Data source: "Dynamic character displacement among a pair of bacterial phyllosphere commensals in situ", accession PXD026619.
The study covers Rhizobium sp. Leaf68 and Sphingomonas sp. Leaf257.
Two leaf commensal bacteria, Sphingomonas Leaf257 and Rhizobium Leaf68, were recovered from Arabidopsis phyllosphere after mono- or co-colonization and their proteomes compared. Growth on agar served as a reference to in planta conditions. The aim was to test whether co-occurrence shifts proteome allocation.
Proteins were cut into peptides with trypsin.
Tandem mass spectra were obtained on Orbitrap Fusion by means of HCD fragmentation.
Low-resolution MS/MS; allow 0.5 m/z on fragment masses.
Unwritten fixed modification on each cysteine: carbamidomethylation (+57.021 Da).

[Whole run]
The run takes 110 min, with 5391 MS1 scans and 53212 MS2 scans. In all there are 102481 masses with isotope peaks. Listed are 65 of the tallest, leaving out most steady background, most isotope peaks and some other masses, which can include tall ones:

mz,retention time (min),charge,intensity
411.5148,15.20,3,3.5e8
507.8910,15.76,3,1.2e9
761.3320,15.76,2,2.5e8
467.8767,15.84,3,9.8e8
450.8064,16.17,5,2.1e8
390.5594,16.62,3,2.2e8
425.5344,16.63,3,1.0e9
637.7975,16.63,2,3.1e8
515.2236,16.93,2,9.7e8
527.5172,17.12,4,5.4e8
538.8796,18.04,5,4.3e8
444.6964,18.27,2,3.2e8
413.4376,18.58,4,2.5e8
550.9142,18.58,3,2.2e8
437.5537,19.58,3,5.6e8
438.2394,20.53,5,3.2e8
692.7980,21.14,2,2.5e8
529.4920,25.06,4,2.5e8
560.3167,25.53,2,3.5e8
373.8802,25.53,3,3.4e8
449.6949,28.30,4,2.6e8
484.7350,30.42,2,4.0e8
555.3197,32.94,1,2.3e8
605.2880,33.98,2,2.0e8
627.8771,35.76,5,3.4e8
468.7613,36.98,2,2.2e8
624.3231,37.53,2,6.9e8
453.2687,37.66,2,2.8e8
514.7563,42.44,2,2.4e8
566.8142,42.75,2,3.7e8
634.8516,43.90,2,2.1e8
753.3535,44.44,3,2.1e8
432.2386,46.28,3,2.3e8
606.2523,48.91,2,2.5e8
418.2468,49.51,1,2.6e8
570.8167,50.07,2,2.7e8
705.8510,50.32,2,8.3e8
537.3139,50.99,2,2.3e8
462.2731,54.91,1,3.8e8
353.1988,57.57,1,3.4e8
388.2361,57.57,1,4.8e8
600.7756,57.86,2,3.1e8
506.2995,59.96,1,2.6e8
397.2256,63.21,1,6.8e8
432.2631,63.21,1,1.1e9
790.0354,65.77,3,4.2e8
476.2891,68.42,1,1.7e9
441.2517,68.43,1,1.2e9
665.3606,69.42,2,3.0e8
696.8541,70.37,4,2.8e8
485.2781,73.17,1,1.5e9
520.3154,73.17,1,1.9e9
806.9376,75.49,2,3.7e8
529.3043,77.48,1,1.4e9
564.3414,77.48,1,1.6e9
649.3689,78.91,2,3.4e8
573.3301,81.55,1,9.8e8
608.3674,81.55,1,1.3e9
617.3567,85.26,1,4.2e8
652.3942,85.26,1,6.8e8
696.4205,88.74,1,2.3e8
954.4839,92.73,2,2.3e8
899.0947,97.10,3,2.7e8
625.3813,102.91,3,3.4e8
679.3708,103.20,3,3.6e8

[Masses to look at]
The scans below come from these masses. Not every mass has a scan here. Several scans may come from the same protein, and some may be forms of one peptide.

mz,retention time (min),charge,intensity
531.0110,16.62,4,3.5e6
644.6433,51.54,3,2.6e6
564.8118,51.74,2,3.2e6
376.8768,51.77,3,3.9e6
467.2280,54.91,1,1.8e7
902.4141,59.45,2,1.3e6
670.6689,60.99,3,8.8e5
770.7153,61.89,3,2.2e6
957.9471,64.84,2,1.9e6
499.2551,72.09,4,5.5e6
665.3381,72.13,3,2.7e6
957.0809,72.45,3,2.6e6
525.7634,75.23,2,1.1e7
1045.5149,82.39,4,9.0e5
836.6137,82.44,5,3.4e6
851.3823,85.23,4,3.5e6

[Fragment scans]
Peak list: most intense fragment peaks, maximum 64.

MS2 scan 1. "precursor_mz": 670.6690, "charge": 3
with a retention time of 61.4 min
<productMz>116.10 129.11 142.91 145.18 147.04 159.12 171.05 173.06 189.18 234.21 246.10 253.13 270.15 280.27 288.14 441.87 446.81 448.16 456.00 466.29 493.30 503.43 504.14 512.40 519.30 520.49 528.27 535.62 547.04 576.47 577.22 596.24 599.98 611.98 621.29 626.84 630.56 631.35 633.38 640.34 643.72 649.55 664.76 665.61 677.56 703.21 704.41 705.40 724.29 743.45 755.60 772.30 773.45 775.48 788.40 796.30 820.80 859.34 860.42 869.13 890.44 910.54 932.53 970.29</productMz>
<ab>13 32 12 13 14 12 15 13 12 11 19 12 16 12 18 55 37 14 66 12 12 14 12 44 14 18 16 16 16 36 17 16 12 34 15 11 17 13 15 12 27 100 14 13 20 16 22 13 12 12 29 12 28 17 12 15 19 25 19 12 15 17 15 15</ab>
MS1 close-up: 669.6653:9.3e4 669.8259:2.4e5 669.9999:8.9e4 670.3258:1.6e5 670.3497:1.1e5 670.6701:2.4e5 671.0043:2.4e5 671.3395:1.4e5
Best match: IRPTAFSHLQAMEFM(ox)SK (95%)
Peak annotations:
129.11 y1-18
147.04 y1
234.21 y2
270.15 b2 or b5^2
446.81 b8-18^2
456.00 b8^2
512.40 b9^2
528.27 y4
576.47 b10^2
611.98 b11^2
664.76 p-18^3
677.56 b12^2
773.45 b7
788.40 y6
859.34 y7
910.54 b8
932.53 b16^2

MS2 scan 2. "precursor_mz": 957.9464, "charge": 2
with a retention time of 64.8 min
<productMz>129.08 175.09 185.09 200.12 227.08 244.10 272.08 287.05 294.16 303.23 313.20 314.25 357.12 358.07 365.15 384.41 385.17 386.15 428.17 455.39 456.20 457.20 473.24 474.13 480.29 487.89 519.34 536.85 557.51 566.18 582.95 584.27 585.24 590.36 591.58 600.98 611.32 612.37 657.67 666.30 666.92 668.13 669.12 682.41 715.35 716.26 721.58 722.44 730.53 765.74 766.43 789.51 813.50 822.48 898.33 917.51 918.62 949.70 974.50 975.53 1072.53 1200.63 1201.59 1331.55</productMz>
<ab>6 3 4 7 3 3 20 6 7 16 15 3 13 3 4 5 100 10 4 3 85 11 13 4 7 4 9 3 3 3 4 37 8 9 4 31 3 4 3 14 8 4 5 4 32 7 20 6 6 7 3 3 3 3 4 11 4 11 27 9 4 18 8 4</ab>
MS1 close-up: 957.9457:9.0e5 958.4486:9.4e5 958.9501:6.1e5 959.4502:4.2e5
Best match: (pyro)-QCLAQMPEGPVMATDRK (99%)
Peak annotations:
129.08 y1-18
244.10 a2
272.08 b2
303.23 y2
357.12 a3
385.17 b3
386.15 b3 iso1
428.17 a4
456.20 b4
457.20 b4 iso1
487.89 y9^2
519.34 y4
566.18 b5-18
584.27 b5
585.24 b5 iso1
590.36 y5
600.98 y11^2
666.30 y12^2
715.35 b6
716.26 b6 iso1
721.58 y13-18^2 or y6
730.53 y13^2
822.48 y15^2
917.51 y8
918.62 y8 iso1
974.50 y9
975.53 y9 iso1
1200.63 y11
1201.59 y11 iso1

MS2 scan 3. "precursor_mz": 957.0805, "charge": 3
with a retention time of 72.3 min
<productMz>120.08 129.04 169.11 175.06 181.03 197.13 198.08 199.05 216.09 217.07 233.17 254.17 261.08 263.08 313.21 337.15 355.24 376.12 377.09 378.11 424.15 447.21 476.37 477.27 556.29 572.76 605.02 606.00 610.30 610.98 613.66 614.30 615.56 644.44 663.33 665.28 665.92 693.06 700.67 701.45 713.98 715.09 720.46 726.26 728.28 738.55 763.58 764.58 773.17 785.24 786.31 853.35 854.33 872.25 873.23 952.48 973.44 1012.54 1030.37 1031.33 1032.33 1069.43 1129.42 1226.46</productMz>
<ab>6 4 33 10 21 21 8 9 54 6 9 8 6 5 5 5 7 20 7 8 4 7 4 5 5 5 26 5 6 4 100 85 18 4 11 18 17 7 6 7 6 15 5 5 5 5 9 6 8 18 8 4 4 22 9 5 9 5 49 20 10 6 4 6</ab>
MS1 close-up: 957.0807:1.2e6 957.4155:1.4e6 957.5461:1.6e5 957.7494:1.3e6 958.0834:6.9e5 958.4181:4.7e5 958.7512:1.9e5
Best match: SQPYDAYDKVDFDVPVGTSGDCYDR (99%)
Peak annotations:
120.08 immonium F
175.06 y1
199.05 b2-17
216.09 b2
313.21 b3
613.66 y11^2
663.33 y12^2
728.28 y5
785.24 y6
786.31 y6 iso1
854.33 y7-18
872.25 y7
873.23 y7 iso1
973.44 y8
1030.37 y9
1031.33 y9 iso1
1129.42 y10
1226.46 y11

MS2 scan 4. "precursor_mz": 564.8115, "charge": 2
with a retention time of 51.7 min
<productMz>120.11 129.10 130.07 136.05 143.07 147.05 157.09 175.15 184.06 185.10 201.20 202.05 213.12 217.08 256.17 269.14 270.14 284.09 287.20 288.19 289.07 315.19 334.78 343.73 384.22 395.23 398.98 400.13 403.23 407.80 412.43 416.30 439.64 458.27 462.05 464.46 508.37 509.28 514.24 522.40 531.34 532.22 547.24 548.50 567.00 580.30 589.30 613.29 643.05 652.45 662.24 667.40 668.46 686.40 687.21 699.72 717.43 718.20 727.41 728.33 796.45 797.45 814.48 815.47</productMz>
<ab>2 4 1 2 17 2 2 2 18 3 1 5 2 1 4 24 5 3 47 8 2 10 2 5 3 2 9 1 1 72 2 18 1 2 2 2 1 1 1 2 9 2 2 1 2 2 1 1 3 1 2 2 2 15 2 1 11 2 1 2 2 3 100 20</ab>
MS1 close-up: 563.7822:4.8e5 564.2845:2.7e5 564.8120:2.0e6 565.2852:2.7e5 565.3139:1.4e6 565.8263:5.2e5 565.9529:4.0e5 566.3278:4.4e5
Best match: GSGIPWDLRK (99%)
Peak annotations:
129.10 y1-18
147.05 y1
184.06 b3-18
202.05 b3
287.20 a4
315.19 b4
384.22 a5
398.98 y6-18^2
407.80 y6^2
416.30 y3
464.46 y7^2
531.34 y4
532.22 y4 iso1
717.43 y5
796.45 y6-18
797.45 y6-17
814.48 y6
815.47 y6 iso1

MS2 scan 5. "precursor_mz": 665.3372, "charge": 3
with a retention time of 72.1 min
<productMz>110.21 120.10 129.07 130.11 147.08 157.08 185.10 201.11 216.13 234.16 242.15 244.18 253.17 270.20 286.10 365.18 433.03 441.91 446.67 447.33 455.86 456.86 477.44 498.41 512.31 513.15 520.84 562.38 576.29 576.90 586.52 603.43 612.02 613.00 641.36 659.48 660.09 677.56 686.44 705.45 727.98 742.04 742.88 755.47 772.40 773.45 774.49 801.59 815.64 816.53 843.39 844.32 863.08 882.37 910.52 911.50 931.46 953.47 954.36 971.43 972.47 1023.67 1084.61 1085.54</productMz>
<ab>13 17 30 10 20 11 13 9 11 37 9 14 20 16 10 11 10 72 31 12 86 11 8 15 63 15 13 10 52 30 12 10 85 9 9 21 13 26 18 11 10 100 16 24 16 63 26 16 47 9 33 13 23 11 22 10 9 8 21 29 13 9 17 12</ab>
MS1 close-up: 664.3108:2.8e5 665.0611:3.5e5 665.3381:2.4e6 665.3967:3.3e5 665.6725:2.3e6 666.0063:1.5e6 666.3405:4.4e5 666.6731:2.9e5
Relative to scan 1, the neutral mass is about 16.00 Da lighter. The peaks in common include scan 1's b7, b8, b8^2, b10^2, b11^2, b12^2, y1 and y2. Shifted by that mass: scan 1's y4 to 512.31, y6 to 772.40, y7 to 843.39.
Best match: IRPTAFSHLQAMEFMSK (99%)
Peak annotations:
110.21 immonium H
120.10 immonium F
129.07 y1-18
147.08 y1
216.13 y2-18
234.16 y2
242.15 a2
253.17 b2-17
270.20 b2
365.18 y3
455.86 b8^2
512.31 y4
513.15 y4 iso1
576.29 b10^2
612.02 b11^2
641.36 y5
659.48 p-18^3
677.56 b12^2
686.44 b6
742.04 b13^2
772.40 y6
773.45 b7
774.49 b7 iso1
815.64 b14^2
843.39 y7
844.32 y7 iso1
863.08 y15^2
910.52 b8
911.50 b8 iso1
953.47 y8-18
971.43 y8
972.47 y8 iso1
1023.67 b9
1084.61 y9
1085.54 y9 iso1

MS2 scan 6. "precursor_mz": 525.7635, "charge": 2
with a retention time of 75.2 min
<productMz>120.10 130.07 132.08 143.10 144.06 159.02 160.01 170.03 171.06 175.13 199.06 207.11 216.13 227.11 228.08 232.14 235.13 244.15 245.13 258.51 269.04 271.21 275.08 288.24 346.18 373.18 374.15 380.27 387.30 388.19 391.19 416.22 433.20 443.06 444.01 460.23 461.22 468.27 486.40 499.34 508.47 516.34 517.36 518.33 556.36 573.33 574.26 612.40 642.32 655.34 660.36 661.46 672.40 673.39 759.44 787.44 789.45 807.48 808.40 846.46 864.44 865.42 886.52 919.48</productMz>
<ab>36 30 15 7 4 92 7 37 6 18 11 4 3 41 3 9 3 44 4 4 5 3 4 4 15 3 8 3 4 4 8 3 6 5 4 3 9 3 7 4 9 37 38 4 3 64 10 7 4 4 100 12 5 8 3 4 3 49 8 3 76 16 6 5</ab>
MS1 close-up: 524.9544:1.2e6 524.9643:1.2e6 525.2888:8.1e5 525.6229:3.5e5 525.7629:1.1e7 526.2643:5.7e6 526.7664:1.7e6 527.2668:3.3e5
Best match: WGFSGPMIR (99%)
Peak annotations:
120.10 immonium F
175.13 y1
216.13 a2
244.15 b2
271.21 y2-17
288.24 y2
373.18 b3-18
391.19 b3
460.23 b4-18
461.22 b4-17
499.34 y4-17
516.34 y4
556.36 y5-17
573.33 y5
574.26 y5 iso1
642.32 y6-18
660.36 y6
661.46 y6 iso1
789.45 y7-18
807.48 y7
808.40 y7 iso1
846.46 y8-18
864.44 y8
865.42 y8 iso1

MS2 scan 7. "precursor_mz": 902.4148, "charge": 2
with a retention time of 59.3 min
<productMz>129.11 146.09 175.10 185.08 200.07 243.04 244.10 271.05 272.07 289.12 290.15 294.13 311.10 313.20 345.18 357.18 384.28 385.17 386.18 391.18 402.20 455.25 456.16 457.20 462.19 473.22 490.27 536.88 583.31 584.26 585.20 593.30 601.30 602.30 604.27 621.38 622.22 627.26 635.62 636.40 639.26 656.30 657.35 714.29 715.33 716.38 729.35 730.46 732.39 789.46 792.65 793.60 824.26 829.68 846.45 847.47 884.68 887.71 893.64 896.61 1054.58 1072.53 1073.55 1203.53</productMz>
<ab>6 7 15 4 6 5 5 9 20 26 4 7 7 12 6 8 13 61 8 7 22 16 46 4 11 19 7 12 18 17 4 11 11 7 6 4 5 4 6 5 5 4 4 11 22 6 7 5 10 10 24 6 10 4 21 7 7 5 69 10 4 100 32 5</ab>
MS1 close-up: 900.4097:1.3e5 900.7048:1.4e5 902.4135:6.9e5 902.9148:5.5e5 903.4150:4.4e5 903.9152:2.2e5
Best match: QCLAQMPEGPVMATDR (99%)
Peak annotations:
175.10 y1
271.05 b2-18
272.07 b2-17
289.12 b2
290.15 y2
384.28 b3-18
385.17 b3-17
386.18 b3-17 iso1
391.18 y3
402.20 b3
455.25 b4-18
456.16 b4-17
457.20 b4-17 iso1
462.19 y4
473.22 b4
536.88 y10^2
583.31 b5-18
593.30 y5
601.30 b5
657.35 y12-18^2
714.29 b6-18
715.33 b6-17
716.38 b6-17 iso1
732.39 b6
789.46 y7
846.45 y8
847.47 y8 iso1
893.64 p-18^2
1054.58 y10-18
1072.53 y10
1073.55 y10 iso1
1203.53 y11

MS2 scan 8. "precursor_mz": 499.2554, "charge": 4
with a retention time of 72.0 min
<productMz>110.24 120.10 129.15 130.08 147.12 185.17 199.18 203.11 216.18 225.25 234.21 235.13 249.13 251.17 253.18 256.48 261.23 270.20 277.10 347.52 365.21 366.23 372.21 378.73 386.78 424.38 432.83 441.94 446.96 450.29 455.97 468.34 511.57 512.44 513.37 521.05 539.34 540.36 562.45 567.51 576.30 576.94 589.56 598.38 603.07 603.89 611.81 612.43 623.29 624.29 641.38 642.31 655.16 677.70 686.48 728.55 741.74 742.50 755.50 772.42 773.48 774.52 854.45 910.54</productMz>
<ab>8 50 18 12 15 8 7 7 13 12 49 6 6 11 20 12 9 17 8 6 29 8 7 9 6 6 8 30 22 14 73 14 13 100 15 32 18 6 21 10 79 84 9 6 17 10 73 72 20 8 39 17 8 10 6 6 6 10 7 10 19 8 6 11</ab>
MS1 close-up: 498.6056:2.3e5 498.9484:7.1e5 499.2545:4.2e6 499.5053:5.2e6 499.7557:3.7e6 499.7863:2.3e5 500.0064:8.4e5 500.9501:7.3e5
Same neutral mass as scan 5, at another charge and at about the same time. Shared peaks include that scan's b8^2, b10^2, b12^2, y1, y2, y3, y5 and y6.
Best match: IRPTAFSHLQAMEFMSK (99%)
Peak annotations:
110.24 immonium H
120.10 immonium F
129.15 y1-18
147.12 y1
216.18 y2-18
234.21 y2
253.18 b2-17
270.20 b2
365.21 y3
366.23 y3 iso1
386.78 y6^2
446.96 b8-18^2
450.29 b4-18
455.97 b8^2
468.34 b4
512.44 b9^2
539.34 b5
540.36 b5 iso1
567.51 b10-18^2
576.30 b10^2
623.29 y5-18
641.38 y5
642.31 y5 iso1
655.16 y11^2
677.70 b12^2
686.48 b6
728.55 y12^2
772.42 y6
773.48 b7
774.52 b7 iso1
910.54 b8

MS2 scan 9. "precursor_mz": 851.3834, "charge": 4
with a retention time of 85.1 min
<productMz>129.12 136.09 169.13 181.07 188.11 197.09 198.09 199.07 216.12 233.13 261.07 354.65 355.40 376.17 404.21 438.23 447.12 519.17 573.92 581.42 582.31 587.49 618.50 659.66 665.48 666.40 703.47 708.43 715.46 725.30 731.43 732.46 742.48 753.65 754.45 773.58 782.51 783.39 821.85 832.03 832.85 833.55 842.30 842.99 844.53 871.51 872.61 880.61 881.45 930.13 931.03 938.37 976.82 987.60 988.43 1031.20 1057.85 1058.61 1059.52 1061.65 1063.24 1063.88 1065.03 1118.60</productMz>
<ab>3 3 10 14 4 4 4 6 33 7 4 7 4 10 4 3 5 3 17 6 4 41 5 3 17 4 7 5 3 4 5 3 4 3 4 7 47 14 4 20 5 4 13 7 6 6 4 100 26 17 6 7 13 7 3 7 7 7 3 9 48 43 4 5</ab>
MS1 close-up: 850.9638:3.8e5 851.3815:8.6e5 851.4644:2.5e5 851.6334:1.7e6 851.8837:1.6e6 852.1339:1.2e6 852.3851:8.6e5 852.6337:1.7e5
Relative to scan 3, this peptide measures about 533.28 Da heavier. The peaks in common include that scan's b2. Shifted by that mass, divided by the ion's charge: that scan's y1 to 708.43 (y5 here), y11^2 to 880.61 (y15^2 here), y12^2 to 930.13 (y16^2 here).
Best match: SQPYDAYDKVDFDVPVGTSGDCYDRFMVR (99%)
Peak annotations:
136.09 immonium Y
188.11 a2
198.09 b2-18
199.07 b2-17
216.12 b2
573.92 y8^2
587.49 y15^3
708.43 y5
782.51 y13^2
832.03 y14^2
880.61 y15^2
930.13 y16^2
976.82 y25^3
987.60 y17^2
1118.60 y19^2

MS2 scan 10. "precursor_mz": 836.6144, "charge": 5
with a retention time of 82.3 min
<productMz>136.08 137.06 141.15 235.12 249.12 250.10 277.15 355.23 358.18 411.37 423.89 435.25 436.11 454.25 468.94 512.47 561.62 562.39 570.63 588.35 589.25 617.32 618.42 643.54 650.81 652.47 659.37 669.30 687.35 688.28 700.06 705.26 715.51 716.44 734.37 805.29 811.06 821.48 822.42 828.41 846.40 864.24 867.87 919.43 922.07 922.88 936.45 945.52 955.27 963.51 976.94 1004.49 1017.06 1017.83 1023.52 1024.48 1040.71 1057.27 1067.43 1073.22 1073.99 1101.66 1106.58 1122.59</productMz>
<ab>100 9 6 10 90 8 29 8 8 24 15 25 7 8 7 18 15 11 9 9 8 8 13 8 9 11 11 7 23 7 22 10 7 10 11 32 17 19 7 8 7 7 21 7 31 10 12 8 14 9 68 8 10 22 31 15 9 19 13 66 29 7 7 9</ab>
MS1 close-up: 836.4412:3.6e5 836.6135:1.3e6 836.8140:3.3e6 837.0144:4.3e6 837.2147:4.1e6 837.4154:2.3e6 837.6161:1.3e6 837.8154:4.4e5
Best match: LYTEGYHVPAGEVYVATESPKGEFGVYLVSDGSNKPYR (90%)
Peak annotations:
136.08 immonium Y
249.12 a2
277.15 b2
411.37 y7^2
435.25 y3
436.11 y3 iso1
468.94 y8^2
512.47 y9^2
618.42 y11^2
659.37 b12^2 or y5-18
700.06 y12^2 or b13-18^2
705.26 y19^3
734.37 y20^3
811.06 y22^3
821.48 y7
822.42 y7 iso1
846.40 b7-18
864.24 b7
919.43 y8-17
922.07 y25^3
936.45 y8
945.52 b8-18
963.51 b8
1017.06 y28^3
1023.52 y9
1024.48 y9 iso1
1040.71 y29^3
1057.27 y19^2
1073.22 y30^3
1122.59 y10

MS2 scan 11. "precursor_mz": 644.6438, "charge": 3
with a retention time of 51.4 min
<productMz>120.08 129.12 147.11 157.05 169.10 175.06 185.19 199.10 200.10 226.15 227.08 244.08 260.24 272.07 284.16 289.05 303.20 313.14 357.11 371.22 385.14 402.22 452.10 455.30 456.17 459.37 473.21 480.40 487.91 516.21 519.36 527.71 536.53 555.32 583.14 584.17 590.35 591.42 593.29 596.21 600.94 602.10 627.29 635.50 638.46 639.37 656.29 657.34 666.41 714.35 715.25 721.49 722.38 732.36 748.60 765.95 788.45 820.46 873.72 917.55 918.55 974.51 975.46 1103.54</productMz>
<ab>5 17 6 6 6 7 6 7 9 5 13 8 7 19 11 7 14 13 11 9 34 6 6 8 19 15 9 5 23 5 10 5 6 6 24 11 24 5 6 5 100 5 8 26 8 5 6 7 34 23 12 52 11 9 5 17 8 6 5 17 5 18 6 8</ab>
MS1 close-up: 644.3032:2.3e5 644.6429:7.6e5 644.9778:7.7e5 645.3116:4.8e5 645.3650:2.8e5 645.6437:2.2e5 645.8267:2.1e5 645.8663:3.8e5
Compared with scan 2, this peptide measures about 17.03 Da heavier. Recurring here: scan 2's y2, y4, y5, y8, y9, y9^2, y11^2 and y12^2. Moved by the same mass: scan 2's b2 to 289.05, b3 to 402.22, b4 to 473.21, b6 to 732.36.
Best match: QCLAQMPEGPVMATDRK (99%)
Peak annotations:
129.12 y1-18
147.11 y1
260.24 y4^2
272.07 b2-17
289.05 b2
303.20 y2
385.14 b3-17
402.22 b3
455.30 b4-18
456.17 b4-17
459.37 y8^2
473.21 b4
487.91 y9^2
519.36 y4
590.35 y5
591.42 y5 iso1
600.94 y11^2
657.34 y12-18^2
666.41 y12^2
714.35 b6-18
715.25 b6-18 iso1
721.49 y6
722.38 y6 iso1
732.36 b6
765.95 y14^2
820.46 y7
917.55 y8
918.55 y8 iso1
974.51 y9
975.46 y9 iso1
1103.54 y10

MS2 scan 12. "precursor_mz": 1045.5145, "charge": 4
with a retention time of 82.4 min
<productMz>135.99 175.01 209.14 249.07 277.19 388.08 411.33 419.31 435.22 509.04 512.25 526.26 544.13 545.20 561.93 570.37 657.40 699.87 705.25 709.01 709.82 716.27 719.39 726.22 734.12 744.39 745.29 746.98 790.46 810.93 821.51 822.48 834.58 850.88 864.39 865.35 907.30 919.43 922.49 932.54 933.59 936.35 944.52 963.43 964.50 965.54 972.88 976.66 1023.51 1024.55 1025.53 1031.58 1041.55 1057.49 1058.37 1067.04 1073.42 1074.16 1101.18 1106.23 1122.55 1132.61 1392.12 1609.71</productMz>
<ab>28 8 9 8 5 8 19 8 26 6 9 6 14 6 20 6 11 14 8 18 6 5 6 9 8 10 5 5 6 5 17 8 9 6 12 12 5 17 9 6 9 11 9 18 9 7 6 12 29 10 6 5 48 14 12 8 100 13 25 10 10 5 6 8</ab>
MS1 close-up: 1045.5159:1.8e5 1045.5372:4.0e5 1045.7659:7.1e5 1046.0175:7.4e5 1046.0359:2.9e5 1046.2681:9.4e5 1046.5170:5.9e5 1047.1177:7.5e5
Same neutral mass as scan 10, at another charge and at about the same time. Recurring here: that scan's y8, y9, y9^2, y10, y19^2, y19^3, y20^3 and y22^3.
Best match: LYTEGYHVPAGEVYVATESPKGEFGVYLVSDGSNKPYR (90%)
Peak annotations:
135.99 immonium Y
175.01 y1
249.07 a2
277.19 b2
411.33 y7^2
435.22 y3
512.25 y9^2
561.93 y10^2
699.87 y12^2 or b13-18^2
705.25 y19^3
709.01 b13^2
734.12 y20^3
790.46 b14^2
810.93 y22^3
821.51 y7
822.48 y7 iso1
834.58 y23^3
864.39 b7
919.43 y8-17
936.35 y8
944.52 y17^2
963.43 b8
964.50 b8 iso1
1023.51 y9
1024.55 y9 iso1
1057.49 y19^2
1106.23 y31^3
1122.55 y10

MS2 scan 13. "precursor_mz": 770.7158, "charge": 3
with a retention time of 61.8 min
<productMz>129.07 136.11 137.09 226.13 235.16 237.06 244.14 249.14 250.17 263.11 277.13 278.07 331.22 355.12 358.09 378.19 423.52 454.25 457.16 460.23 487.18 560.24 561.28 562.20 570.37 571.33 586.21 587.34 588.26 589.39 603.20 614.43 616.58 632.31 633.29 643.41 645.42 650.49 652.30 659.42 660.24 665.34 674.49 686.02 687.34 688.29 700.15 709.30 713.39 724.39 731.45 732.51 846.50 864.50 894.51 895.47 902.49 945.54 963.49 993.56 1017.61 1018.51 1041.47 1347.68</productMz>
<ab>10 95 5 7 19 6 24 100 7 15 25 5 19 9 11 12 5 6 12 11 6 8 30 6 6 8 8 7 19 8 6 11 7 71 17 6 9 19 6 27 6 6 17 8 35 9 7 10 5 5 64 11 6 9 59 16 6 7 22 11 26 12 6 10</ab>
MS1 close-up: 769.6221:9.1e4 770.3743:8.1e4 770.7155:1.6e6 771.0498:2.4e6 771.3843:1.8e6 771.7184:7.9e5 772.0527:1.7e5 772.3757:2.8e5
Against scan 12, the neutral mass is about 1868.90 Da lighter. The peaks in common include scan 12's b2, b7 and b8.
Best match: LYTEGYHVPAGEVYVATESPK (99%)
Peak annotations:
129.07 y1-18
136.11 immonium Y
226.13 y2-18
244.14 y2
249.14 a2
277.13 b2
331.22 y3
378.19 b3
460.23 y4
561.28 y5
562.20 y5 iso1
632.31 y6
633.29 y6 iso1
650.49 b12-18^2
659.42 b12^2
665.34 y13-18^2
674.49 y13^2
709.30 b6-18 or b13^2
713.39 y7-18
731.45 y7
732.51 y7 iso1
846.50 b7-18
864.50 b7
894.51 y8
895.47 y8 iso1
902.49 y17^2
945.54 b8-18
963.49 b8
993.56 y9
1017.61 y19^2
1347.68 y13

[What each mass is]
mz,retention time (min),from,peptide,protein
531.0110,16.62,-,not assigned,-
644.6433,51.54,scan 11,QCLAQMPEGPVMATDRK,nuoD
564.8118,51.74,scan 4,GSGIPWDLRK,nuoD
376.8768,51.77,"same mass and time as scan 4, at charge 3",GSGIPWDLRK,nuoD
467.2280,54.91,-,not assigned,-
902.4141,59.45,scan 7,QCLAQMPEGPVMATDR,nuoD
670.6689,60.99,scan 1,IRPTAFSHLQAMEFM(ox)SK,nuoD
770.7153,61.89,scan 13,LYTEGYHVPAGEVYVATESPK,nuoD
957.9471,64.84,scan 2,(pyro)-QCLAQMPEGPVMATDRK,nuoD
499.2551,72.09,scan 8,IRPTAFSHLQAMEFMSK,nuoD
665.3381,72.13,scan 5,IRPTAFSHLQAMEFMSK,nuoD
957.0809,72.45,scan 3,SQPYDAYDKVDFDVPVGTSGDCYDR,nuoD
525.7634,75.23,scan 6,WGFSGPMIR,nuoD
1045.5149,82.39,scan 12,LYTEGYHVPAGEVYVATESPKGEFGVYLVSDGSNKPYR,nuoD
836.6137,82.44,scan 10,LYTEGYHVPAGEVYVATESPKGEFGVYLVSDGSNKPYR,nuoD
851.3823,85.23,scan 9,SQPYDAYDKVDFDVPVGTSGDCYDRFMVR,nuoD

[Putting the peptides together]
- Scans 1, 2, 3, 4, 5, 6, 7, 8, 9, 10, 11, 12 and 13: 9 peptides of NADH-quinone oxidoreductase subunit D (nuoD, A0ABU5LNN9, Sphingomonas sanguinis). These scans cover residues 234-281, 294-310, 332-369 and 372-388 of its 411 residues.